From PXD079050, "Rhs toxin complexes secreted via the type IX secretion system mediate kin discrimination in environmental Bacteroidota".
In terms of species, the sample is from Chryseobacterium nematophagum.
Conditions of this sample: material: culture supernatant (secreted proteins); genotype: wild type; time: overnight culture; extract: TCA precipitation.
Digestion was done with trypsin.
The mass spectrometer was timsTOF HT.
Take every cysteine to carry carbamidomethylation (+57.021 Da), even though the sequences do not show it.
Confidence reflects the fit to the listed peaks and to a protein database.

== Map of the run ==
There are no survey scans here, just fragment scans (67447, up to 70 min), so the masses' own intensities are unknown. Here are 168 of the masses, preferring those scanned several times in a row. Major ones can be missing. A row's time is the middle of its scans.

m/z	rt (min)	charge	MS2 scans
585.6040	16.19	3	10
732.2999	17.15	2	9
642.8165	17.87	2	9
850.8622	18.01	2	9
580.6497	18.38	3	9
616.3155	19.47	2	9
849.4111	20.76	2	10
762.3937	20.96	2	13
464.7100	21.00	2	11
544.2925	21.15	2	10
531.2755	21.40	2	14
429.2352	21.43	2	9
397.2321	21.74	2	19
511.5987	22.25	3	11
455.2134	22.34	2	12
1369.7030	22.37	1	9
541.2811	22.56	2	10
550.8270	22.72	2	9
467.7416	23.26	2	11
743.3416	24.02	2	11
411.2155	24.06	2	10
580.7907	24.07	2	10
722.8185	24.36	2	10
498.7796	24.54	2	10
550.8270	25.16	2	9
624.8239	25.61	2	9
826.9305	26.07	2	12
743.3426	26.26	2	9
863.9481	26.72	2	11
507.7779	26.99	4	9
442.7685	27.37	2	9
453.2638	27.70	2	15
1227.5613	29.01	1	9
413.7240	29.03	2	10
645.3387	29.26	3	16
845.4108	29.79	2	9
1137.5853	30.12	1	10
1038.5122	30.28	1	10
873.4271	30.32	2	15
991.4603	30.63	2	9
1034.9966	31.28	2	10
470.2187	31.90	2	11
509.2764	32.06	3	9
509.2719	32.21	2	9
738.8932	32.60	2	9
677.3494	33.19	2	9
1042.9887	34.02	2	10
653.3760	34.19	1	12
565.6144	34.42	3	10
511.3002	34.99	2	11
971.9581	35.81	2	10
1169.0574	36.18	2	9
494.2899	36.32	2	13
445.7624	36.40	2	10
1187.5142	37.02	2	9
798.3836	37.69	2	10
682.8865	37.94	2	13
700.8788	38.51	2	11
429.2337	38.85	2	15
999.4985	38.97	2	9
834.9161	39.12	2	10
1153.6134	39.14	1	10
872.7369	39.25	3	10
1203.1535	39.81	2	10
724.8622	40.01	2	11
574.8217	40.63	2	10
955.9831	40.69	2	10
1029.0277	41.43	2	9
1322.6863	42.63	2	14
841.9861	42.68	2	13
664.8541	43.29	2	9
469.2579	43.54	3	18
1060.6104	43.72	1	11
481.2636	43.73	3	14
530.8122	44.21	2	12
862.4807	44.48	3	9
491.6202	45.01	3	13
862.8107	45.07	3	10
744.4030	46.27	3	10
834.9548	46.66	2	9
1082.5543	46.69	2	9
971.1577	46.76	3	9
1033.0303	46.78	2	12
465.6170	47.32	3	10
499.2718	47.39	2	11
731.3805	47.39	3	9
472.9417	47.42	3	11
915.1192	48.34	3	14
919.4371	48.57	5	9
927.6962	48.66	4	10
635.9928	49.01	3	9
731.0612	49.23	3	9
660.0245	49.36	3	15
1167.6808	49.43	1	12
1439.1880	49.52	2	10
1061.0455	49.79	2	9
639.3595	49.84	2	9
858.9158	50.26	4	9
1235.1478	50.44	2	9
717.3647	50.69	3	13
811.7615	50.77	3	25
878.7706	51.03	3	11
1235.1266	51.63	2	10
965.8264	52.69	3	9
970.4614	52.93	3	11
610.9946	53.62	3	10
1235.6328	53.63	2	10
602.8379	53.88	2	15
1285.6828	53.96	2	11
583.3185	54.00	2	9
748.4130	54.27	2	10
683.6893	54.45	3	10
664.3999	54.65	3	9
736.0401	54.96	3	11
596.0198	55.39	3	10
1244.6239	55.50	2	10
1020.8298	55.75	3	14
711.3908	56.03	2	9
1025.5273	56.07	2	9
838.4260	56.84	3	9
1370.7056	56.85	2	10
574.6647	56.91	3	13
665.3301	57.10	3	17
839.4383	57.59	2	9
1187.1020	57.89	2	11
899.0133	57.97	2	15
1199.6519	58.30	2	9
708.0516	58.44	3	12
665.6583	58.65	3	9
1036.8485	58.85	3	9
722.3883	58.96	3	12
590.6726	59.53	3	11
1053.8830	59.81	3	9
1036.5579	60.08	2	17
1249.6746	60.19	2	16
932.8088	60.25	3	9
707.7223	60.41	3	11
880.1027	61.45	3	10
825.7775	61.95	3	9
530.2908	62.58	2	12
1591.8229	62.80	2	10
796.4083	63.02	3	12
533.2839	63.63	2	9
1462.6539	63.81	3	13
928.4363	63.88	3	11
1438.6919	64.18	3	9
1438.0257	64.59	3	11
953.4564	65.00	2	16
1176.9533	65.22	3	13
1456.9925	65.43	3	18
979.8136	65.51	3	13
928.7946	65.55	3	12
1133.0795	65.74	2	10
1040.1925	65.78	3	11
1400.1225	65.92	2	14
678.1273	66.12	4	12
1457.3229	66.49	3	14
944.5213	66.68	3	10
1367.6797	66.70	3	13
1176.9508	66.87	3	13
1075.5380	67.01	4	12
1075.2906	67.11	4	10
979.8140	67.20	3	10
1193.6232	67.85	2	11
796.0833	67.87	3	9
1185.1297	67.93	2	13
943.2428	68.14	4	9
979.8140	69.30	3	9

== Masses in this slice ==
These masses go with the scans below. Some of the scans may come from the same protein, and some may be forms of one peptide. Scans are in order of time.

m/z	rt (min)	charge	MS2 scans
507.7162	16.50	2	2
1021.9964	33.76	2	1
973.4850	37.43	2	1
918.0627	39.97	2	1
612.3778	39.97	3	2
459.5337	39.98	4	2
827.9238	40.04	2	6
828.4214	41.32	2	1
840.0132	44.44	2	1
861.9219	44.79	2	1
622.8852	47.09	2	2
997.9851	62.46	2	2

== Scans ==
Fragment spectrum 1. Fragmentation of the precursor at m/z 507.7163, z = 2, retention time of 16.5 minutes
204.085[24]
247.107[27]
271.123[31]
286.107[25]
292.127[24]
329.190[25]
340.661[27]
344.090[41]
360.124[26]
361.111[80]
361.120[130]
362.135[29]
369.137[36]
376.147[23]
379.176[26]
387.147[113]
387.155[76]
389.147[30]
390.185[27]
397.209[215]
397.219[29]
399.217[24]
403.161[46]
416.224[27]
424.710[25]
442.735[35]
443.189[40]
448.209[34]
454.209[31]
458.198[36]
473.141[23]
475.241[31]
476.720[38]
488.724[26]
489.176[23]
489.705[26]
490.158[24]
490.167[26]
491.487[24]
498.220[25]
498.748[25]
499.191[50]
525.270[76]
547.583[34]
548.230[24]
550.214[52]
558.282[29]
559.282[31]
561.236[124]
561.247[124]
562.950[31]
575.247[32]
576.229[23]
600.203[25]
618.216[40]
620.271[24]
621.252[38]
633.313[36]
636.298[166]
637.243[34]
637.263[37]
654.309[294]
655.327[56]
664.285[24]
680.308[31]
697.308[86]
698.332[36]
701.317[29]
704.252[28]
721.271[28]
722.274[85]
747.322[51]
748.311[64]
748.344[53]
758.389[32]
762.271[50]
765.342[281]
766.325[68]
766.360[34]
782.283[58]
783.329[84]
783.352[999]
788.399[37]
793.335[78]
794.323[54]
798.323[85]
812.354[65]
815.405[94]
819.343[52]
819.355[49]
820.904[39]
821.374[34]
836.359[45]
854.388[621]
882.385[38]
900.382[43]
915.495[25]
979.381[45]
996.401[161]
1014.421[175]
Interpreted peaks: 397.209 is y3; 525.270 is y4; 654.309 is y5; 783.352 is y6; 854.388 is y7; 361.120 is b3; 490.158 is b4; 618.216 is b5; 636.298 is y5-H2O; 765.342 is y6-H2O; 766.325 is y6-NH3; 600.203 is b5-H2O; 499.191 is p-NH3++; 1014.421 is p; 292.127 is int(QY); 550.214 is int(EEQY)
Leading candidate: CAEEQYSK
Estimated probability: 0.99
Competing matches: none in contention
From: Tetratricopeptide repeat protein (D1632_09375, A0A3M7LE93)

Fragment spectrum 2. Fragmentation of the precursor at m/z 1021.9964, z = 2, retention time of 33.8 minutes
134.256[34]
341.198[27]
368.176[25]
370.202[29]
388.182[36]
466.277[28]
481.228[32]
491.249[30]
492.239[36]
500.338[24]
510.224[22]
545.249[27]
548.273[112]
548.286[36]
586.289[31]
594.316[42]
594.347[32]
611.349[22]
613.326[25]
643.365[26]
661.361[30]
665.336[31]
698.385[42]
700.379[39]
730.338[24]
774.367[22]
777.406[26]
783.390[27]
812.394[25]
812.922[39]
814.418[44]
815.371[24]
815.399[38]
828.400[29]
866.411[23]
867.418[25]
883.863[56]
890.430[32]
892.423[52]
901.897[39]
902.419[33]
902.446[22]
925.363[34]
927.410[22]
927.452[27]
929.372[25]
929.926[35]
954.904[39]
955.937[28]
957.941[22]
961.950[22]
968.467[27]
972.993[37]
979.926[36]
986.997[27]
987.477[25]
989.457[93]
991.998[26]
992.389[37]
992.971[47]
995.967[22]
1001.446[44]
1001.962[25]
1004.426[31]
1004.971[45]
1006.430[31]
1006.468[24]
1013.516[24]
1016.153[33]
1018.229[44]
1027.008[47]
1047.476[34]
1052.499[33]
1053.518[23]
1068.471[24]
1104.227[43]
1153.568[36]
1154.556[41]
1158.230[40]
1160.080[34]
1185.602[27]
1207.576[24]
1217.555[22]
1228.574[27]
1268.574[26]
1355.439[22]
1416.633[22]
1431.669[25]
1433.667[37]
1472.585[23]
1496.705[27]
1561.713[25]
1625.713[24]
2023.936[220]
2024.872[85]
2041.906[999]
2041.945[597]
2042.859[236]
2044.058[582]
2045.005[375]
Interpreted peaks: 491.249 is y4; 548.273 is y5; 661.361 is y6; 890.430 is y8; 370.202 is b3; 611.349 is b5; 698.385 is b6; 1153.568 is b9; 1268.574 is b10; 643.365 is y6-H2O; 828.400 is y14-H2O++; 892.423 is y15-H2O++; 594.316 is b5-NH3
Leading candidate: IQQIQSEYYN[Deamidated]NLGTSQR
Estimated probability: 0.30
Competing matches: IQQIQSEYYNN[Deamidated]LGTSQR [0.05]; something unlisted [0.65]
From: Tetratricopeptide repeat protein (D1632_09375, A0A3M7LE93), if the peptide is right

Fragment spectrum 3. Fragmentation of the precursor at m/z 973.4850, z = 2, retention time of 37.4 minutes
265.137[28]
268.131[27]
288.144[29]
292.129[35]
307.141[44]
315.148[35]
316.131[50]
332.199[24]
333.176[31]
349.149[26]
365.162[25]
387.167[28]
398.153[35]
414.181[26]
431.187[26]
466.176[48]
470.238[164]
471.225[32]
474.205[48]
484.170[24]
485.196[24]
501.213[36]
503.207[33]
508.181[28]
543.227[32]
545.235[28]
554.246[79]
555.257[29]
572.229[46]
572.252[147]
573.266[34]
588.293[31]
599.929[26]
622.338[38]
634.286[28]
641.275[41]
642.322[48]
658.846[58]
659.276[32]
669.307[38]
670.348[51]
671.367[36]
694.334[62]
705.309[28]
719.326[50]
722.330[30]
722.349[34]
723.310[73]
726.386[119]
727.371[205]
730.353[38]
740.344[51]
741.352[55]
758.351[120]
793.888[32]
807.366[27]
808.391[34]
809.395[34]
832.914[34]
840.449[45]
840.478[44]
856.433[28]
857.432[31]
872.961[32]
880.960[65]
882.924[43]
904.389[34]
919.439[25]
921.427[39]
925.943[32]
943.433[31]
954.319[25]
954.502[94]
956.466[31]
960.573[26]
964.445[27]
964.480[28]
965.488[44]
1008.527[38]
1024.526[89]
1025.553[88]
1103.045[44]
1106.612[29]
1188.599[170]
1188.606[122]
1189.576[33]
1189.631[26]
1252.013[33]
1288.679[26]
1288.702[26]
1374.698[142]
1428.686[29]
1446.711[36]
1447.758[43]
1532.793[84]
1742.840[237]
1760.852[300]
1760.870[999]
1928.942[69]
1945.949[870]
Interpreted peaks: 333.176 is y3; 470.238 is y4; 670.348 is y6; 727.371 is y7; 840.449 is y8; 954.502 is y9; 1025.553 is y10; 1188.599 is y11; 1374.698 is y13; 1532.793 is y15; 1760.870 is y17; 414.181 is b4; 501.213 is b5; 572.252 is b6; 659.276 is b7; 758.351 is b8; 921.427 is b9; 1008.527 is y10-NH3; 1428.686 is y14-NH3; 1742.840 is y17-H2O; 554.246 is b6-H2O; 641.275 is b7-H2O; 740.344 is b8-H2O; 904.389 is b9-NH3; 730.353 is a8; 964.480 is p-H2O++; 1945.949 is p; 316.131 is int(PMS); 349.149 is int(YAN); 474.205 is int(PMSAS); 573.266 is int(PMSASV)
Leading candidate: ANPMSASVYANLGSIHGQ[Deamidated]K
Estimated probability: 0.90
Competing matches: none in contention
From: Tetratricopeptide repeat protein (D1632_09375, A0A3M7LE93)

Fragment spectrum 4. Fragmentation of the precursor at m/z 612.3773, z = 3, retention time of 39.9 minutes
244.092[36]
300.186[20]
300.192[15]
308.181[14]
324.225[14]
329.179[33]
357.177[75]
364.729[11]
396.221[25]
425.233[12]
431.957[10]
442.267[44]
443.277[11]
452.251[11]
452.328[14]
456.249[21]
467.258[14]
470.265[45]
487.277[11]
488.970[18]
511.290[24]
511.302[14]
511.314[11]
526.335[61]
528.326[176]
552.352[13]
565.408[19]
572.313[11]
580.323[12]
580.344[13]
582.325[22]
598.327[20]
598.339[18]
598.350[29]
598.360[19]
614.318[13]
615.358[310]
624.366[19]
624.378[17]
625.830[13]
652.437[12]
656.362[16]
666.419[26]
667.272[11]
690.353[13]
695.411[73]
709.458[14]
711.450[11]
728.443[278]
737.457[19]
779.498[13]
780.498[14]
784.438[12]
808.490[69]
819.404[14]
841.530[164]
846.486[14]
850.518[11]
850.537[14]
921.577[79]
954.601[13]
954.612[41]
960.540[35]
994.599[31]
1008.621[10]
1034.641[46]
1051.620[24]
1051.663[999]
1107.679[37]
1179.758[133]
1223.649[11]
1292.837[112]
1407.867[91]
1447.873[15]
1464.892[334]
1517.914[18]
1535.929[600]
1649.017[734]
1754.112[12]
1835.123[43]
Interpreted peaks: 528.326 is y4; 615.358 is y5; 308.181 is y5++; 728.443 is y6; 364.729 is y6++; 841.530 is y7; 954.612 is y8; 1051.663 is y9; 526.335 is y9++; 1179.758 is y10; 1292.837 is y11; 1407.867 is y12; 1464.892 is y13; 1535.929 is y14; 1649.017 is y15; 300.192 is b3; 656.362 is b7; 994.599 is b10; 1107.679 is b11; 511.302 is y4-NH3; 598.327 is y5-NH3; 1034.641 is y9-NH3; 1447.873 is y13-NH3; 1517.914 is y14-H2O; 1835.123 is p; 244.092 is int(AGD); 357.177 is int(LAGD)
Leading candidate: SVLAGDLKPIIISPQKR
Estimated probability: 0.99
Competing matches: none in contention
From: Thiol-activated cytolysin (D1632_06060, A0A3M7L8V3)

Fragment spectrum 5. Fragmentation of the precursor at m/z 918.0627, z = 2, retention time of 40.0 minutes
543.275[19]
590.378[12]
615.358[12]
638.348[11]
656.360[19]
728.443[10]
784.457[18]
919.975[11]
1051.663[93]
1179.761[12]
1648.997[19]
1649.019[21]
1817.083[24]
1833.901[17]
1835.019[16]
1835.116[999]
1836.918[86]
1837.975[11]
Same neutral mass as scan 4, at another charge and at about the same time. Shared peaks include that scan's b7, y5, y6, y9, y10 and y15.
Interpreted peaks: 615.358 is y5; 728.443 is y6; 1051.663 is y9; 1179.761 is y10; 590.378 is y10++; 1649.019 is y15; 543.275 is b6; 656.360 is b7; 784.457 is b8; 638.348 is b7-H2O; 1835.116 is p
Leading candidate: SVLAGDLKPIIISPQKR
Estimated probability: 0.90
Competing matches: none in contention
From: Thiol-activated cytolysin (D1632_06060, A0A3M7L8V3)

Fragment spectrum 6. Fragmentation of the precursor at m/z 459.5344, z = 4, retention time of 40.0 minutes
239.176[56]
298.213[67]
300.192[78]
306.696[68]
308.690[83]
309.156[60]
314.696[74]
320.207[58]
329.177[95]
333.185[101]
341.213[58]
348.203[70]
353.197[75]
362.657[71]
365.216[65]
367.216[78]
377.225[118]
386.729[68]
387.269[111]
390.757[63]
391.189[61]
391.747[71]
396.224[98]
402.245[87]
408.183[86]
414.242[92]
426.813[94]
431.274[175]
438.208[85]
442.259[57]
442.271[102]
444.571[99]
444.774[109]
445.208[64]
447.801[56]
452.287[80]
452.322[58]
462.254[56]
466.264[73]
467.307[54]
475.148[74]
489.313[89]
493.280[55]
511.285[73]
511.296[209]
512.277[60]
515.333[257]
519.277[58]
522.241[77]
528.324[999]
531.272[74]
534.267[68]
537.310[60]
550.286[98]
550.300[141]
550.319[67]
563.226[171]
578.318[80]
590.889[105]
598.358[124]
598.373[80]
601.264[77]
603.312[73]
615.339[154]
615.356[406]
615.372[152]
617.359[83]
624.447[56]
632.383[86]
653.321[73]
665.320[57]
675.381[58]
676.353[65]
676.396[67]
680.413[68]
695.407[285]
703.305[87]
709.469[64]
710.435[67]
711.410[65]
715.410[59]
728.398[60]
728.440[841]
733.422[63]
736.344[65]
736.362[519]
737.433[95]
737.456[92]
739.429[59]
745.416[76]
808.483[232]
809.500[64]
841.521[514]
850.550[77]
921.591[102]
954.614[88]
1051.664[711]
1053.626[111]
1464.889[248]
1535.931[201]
Same neutral mass as scan 4, at another charge and at about the same time. Shared peaks include scan 4's y4, y5, y6, y7, y8, y9, y13 and y14.
Interpreted peaks: 431.274 is y3; 528.324 is y4; 615.356 is y5; 728.440 is y6; 841.521 is y7; 954.614 is y8; 1051.664 is y9; 1464.889 is y13; 1535.931 is y14; 300.192 is b3; 414.242 is y3-NH3; 511.296 is y4-NH3; 710.435 is y6-H2O; 711.410 is y6-NH3; 452.322 is int(LKPI)
Leading candidate: SVLAGDLKPIIISPQKR
Estimated probability: 0.99
Competing matches: none in contention
From: Thiol-activated cytolysin (D1632_06060, A0A3M7L8V3)

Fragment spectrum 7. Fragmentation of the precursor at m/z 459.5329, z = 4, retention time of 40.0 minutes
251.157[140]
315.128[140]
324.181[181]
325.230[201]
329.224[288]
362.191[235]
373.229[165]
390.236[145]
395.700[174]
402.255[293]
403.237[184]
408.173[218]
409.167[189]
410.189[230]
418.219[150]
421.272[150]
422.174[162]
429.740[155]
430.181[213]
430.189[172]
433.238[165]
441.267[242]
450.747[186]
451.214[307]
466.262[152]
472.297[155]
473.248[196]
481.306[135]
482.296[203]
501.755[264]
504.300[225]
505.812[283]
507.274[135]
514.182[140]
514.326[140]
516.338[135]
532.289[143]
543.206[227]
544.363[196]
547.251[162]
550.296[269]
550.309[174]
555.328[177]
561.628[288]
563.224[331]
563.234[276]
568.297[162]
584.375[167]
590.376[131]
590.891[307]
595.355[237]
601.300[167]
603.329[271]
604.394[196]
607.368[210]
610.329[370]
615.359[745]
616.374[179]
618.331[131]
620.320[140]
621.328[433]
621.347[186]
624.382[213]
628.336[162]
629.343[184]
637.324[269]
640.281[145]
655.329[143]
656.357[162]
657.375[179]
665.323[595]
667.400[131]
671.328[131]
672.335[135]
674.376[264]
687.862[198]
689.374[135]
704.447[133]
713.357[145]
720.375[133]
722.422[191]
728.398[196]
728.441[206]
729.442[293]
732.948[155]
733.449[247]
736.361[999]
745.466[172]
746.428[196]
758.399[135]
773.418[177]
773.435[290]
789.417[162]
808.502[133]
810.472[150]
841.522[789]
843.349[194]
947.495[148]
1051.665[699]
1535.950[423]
The same precursor as scan 6 and at about the same time. Shared peaks include that scan's y5, y6, y7, y9 and y14.
Interpreted peaks: 615.359 is y5; 728.441 is y6; 841.522 is y7; 421.272 is y7++; 1051.665 is y9; 590.376 is y10++; 704.447 is y12++; 732.948 is y13++; 1535.950 is y14; 656.357 is b7; 441.267 is b9++; 733.449 is y13++ 13C
Leading candidate: SVLAGDLKPIIISPQKR
Estimated probability: 0.99
Competing matches: none in contention
From: Thiol-activated cytolysin (D1632_06060, A0A3M7L8V3)

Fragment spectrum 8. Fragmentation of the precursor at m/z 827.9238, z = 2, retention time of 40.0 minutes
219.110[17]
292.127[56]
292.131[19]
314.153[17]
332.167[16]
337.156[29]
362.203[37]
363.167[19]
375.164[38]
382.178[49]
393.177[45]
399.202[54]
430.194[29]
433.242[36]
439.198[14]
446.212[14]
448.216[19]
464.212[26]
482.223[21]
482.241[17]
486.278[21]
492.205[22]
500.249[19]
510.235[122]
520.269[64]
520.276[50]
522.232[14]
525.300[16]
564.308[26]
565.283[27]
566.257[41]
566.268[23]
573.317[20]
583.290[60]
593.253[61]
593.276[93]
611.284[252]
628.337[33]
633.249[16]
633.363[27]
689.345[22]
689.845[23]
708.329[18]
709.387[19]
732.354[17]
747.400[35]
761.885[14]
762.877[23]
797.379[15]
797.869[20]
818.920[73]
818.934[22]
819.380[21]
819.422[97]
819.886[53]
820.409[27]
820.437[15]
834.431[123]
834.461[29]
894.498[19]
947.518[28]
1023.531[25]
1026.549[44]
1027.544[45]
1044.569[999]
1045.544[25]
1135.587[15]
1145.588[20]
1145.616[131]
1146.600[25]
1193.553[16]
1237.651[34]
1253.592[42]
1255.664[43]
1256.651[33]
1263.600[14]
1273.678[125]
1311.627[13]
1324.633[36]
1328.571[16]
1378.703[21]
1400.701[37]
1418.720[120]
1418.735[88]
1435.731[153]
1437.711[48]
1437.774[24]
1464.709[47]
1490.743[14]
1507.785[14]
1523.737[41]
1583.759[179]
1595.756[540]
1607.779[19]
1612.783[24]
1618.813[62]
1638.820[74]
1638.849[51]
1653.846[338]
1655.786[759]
Interpreted peaks: 362.203 is y3; 433.242 is y4; 520.269 is y5; 633.363 is y6; 747.400 is y7; 834.431 is y8; 947.518 is y9; 1044.569 is y10; 1145.616 is y11; 573.317 is y11++; 1273.678 is y12; 1507.785 is y14; 219.110 is b2; 382.178 is b3; 510.235 is b4; 611.284 is b5; 708.329 is b6; 1135.587 is b10; 1026.549 is y10-H2O; 1027.544 is y10-NH3; 564.308 is y11-H2O++; 1255.664 is y12-H2O; 1256.651 is y12-NH3; 628.337 is y12-H2O++; 1418.735 is y13-H2O; 593.276 is b5-H2O; 1490.743 is b14-H2O; 482.241 is a4; 583.290 is a5; 818.920 is p-H2O++; 819.422 is p-NH3++; 292.131 is int(YQ); 363.167 is int(AYQ); 375.164 is int(YQT-H2O); 393.177 is int(YQT); 464.212 is int(AYQT); 525.300 is int(PLSNI)
Leading candidate: FAYQTPLSNISASQK
Estimated probability: 0.99
Competing matches: none in contention
From: Thiol-activated cytolysin (D1632_06060, A0A3M7L8V3)

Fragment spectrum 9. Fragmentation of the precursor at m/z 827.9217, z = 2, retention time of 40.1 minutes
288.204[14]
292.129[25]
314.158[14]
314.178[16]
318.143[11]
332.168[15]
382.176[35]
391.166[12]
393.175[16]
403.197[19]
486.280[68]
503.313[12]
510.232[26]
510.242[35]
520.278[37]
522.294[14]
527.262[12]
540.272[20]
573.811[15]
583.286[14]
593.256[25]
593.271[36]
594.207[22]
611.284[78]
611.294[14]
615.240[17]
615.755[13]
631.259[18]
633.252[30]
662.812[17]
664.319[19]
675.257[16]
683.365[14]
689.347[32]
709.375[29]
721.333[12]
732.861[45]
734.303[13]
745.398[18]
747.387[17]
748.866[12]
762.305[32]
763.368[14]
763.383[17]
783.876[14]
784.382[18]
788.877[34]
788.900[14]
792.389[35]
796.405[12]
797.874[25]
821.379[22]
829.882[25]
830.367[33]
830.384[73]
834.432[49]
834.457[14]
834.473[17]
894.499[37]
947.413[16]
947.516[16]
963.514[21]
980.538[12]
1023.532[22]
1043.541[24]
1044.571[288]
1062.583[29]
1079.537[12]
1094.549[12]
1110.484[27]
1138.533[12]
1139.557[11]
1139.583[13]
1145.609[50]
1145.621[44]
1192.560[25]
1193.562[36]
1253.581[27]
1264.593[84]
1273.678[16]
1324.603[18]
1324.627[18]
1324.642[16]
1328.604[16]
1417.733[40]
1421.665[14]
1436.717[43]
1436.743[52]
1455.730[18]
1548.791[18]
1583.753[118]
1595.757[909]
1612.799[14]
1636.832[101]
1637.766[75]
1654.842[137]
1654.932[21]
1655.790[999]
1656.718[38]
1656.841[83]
Same precursor as scan 8 and at about the same time. The peaks in common include that scan's b4, b5, y5, y8, y9, y10, y11 and y12.
Interpreted peaks: 520.278 is y5; 834.432 is y8; 947.516 is y9; 1044.571 is y10; 1145.621 is y11; 1273.678 is y12; 1436.743 is y13; 382.176 is b3; 510.232 is b4; 611.284 is b5; 593.271 is b5-H2O; 583.286 is a5; 1654.842 is p
Leading candidate: FAYQTPLSNISASQK
Estimated probability: 0.90
Competing matches: none in contention
From: Thiol-activated cytolysin (D1632_06060, A0A3M7L8V3)

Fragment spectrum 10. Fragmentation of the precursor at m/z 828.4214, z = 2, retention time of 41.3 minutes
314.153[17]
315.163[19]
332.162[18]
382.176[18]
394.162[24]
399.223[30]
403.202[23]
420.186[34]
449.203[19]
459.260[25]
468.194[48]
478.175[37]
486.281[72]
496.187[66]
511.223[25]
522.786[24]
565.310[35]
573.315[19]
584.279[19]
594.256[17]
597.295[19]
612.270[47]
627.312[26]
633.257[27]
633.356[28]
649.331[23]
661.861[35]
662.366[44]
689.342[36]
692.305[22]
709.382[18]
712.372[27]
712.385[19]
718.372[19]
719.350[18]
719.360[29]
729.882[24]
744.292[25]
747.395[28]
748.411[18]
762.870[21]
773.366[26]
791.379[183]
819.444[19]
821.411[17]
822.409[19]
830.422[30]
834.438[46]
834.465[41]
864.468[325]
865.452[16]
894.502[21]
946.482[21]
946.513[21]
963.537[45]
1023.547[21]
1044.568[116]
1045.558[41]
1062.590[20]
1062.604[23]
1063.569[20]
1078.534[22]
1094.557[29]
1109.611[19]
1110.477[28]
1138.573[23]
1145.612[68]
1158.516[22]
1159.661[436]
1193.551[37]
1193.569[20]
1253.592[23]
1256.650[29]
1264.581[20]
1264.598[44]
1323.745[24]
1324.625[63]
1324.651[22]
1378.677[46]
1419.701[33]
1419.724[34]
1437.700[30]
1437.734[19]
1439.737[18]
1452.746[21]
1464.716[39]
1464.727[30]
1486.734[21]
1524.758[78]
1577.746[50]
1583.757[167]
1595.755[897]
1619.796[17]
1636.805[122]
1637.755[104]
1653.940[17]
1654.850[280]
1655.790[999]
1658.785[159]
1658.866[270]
Against scan 8, this peptide measures about 1.00 Da heavier. Shared peaks include that scan's b3, y6, y7, y8, y10, y11 and y11++. Moved by the same mass: that scan's b4 to 511.223, b5 to 612.270.
Interpreted peaks: 633.356 is y6; 747.395 is y7; 834.438 is y8; 1044.568 is y10; 522.786 is y10++; 1145.612 is y11; 573.315 is y11++; 1437.734 is y13; 719.360 is y13++; 382.176 is b3; 511.223 is b4; 612.270 is b5; 822.409 is b7; 1256.650 is y12-H2O; 1419.701 is y13-H2O; 594.256 is b5-H2O; 692.305 is b6-NH3
Leading candidate: FAYQ[Deamidated]TPLSNISASQK
Estimated probability: 0.80
Competing matches: something unlisted [0.20]
From: Thiol-activated cytolysin (D1632_06060, A0A3M7L8V3), if the peptide is right

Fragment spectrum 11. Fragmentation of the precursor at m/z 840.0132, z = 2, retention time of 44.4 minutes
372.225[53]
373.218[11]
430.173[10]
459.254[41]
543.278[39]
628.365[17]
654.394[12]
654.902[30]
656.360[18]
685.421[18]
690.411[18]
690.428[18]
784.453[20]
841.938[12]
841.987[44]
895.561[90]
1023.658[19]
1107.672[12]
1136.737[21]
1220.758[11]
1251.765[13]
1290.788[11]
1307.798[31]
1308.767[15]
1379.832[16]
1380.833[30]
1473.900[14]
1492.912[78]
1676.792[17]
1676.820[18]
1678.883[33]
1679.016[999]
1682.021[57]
Relative to scan 7, this peptide measures about 156.09 Da lighter. The peaks in common include that scan's b7. Moved by the same mass, divided by the ion's charge: scan 7's y7 to 685.421 (y6 here), y9 to 895.561 (y8 here), y13++ to 654.902 (y12++ here), y14 to 1379.832 (y13 here).
Interpreted peaks: 372.225 is y3; 459.254 is y4; 685.421 is y6; 895.561 is y8; 1023.658 is y9; 1136.737 is y10; 1251.765 is y11; 1308.767 is y12; 654.902 is y12++; 1379.832 is y13; 690.411 is y13++; 1492.912 is y14; 543.278 is b6; 656.360 is b7; 784.453 is b8; 1107.672 is b11; 1220.758 is b12; 1307.798 is b13; 654.394 is b13++; 1290.788 is b13-NH3; 628.365 is a7; 1679.016 is p
Leading candidate: SVLAGDLKPIIISPQK
Estimated probability: 0.99
Competing matches: none in contention
From: Thiol-activated cytolysin (D1632_06060, A0A3M7L8V3)

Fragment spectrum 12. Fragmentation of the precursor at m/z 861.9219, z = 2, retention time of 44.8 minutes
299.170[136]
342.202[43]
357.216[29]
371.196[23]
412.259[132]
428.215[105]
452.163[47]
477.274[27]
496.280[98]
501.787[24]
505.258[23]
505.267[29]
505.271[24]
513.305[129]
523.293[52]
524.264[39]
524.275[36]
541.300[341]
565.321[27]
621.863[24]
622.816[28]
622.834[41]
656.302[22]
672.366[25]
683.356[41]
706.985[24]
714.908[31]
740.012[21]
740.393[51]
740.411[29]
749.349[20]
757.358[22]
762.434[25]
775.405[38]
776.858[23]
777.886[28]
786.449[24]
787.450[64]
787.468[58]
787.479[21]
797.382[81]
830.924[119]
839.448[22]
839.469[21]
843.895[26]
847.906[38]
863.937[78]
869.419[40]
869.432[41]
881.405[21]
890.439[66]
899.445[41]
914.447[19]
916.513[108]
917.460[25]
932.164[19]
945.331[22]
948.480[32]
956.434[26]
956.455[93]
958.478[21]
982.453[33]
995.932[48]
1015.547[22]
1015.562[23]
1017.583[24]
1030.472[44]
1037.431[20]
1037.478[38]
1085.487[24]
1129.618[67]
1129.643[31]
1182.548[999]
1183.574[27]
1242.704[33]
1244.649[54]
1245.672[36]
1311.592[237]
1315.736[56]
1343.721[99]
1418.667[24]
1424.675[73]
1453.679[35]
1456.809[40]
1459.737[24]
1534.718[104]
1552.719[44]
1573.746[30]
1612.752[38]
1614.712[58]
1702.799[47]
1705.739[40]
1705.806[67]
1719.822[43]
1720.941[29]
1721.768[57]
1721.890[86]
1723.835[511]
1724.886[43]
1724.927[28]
Interpreted peaks: 683.356 is y5; 869.419 is y7; 956.455 is y8; 1085.487 is y9; 1182.548 is y10; 1311.592 is y11; 656.302 is y11++; 1424.675 is y12; 1552.719 is y13; 776.858 is y13++; 299.170 is b3; 412.259 is b4; 541.300 is b5; 1534.718 is y13-H2O; 523.293 is b5-H2O; 524.275 is b5-NH3; 513.305 is a5; 371.196 is int(QIE)
Leading candidate: GLQIEPESADMYLTR
Estimated probability: 0.99
Competing matches: none in contention
From: Tetratricopeptide repeat protein (D1632_09375, A0A3M7LE93)
Another precursor seems to contribute: LDIYPTKVEGQVINVEGNDKILK, 3+, precursor 862.47. Ions: 342.202 is b3; 505.267 is b4; 787.468 is y7; 916.513 is y8; 1129.618 is y10; 1242.704 is y11; 1244.649 is b11; 1343.721 is b12; 1456.809 is b13

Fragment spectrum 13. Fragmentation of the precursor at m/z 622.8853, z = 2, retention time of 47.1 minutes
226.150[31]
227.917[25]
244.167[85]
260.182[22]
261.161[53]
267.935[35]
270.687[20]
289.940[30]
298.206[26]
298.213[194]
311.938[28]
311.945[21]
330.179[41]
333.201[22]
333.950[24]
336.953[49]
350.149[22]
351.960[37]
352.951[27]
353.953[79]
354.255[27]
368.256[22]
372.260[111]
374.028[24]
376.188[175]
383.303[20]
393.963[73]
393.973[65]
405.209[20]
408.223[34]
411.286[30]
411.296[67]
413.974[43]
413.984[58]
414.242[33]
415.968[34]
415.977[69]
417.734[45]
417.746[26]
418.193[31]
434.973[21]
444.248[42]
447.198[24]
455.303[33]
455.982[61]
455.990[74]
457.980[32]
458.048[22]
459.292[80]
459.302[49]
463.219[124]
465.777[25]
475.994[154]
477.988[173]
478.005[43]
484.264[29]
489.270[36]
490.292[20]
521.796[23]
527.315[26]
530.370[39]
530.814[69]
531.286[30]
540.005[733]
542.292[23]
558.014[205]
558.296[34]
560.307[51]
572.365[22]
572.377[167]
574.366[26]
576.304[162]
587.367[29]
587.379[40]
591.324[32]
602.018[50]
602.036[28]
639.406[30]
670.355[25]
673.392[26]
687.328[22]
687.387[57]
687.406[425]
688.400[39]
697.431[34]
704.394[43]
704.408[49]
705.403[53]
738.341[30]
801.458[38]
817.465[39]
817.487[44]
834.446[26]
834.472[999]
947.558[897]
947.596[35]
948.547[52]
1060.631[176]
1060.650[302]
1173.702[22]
Interpreted peaks: 244.167 is y2; 372.260 is y3; 459.292 is y4; 572.377 is y5; 687.406 is y6; 834.472 is y7; 417.734 is y7++; 947.558 is y8; 1060.631 is y9; 587.367 is y10++; 298.213 is b3; 411.296 is b4; 673.392 is b6; 383.303 is a4; 261.161 is int(LF); 376.188 is int(LFD); 444.248 is int(DLSK); 463.219 is int(FDLS); 489.270 is int(ILFD)
Leading candidate: ALILFDLSKPK
Estimated probability: 0.99
Competing matches: none in contention
From: Tetratricopeptide repeat protein (D1632_09375, A0A3M7LE93)

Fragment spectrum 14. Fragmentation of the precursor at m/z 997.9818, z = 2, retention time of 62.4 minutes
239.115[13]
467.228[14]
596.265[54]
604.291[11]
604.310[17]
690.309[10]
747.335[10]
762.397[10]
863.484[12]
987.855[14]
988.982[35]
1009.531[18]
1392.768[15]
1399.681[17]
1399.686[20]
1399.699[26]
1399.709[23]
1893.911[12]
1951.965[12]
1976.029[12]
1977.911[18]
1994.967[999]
Interpreted peaks: nothing assigned
Leading candidate: not identified

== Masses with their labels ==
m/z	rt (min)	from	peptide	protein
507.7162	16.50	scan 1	CAEEQYSK	Tetratricopeptide repeat protein (A0A3M7LE93)
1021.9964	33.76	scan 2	IQQIQSEYYN[Deamidated]NLGTSQR (only a guess)	Tetratricopeptide repeat protein (A0A3M7LE93), if the peptide is right
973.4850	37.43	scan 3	ANPMSASVYANLGSIHGQ[Deamidated]K	Tetratricopeptide repeat protein (A0A3M7LE93)
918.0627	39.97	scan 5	SVLAGDLKPIIISPQKR	Thiol-activated cytolysin (A0A3M7L8V3)
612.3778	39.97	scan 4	SVLAGDLKPIIISPQKR	Thiol-activated cytolysin (A0A3M7L8V3)
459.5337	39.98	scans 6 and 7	SVLAGDLKPIIISPQKR	Thiol-activated cytolysin (A0A3M7L8V3)
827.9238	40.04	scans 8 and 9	FAYQTPLSNISASQK	Thiol-activated cytolysin (A0A3M7L8V3)
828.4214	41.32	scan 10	FAYQ[Deamidated]TPLSNISASQK (uncertain)	Thiol-activated cytolysin (A0A3M7L8V3), if the peptide is right
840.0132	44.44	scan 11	SVLAGDLKPIIISPQK	Thiol-activated cytolysin (A0A3M7L8V3)
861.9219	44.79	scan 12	GLQIEPESADMYLTR	Tetratricopeptide repeat protein (A0A3M7LE93)
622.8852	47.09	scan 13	ALILFDLSKPK	Tetratricopeptide repeat protein (A0A3M7LE93)
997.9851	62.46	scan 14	unknown	-

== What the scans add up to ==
- Scans 1, 3, 12 and 13: 4 peptides of Tetratricopeptide repeat protein (D1632_09375, A0A3M7LE93). These scans cover residues 36-43, 84-102, 115-129 and 231-241 of its 272 residues. Scan 2 may belong here too.
- Scans 4, 5, 6, 7, 8, 9 and 11: 3 peptides of Thiol-activated cytolysin (D1632_06060, A0A3M7L8V3). These scans cover residues 100-116 and 282-296 of its 524 residues. Scan 10 may belong here too.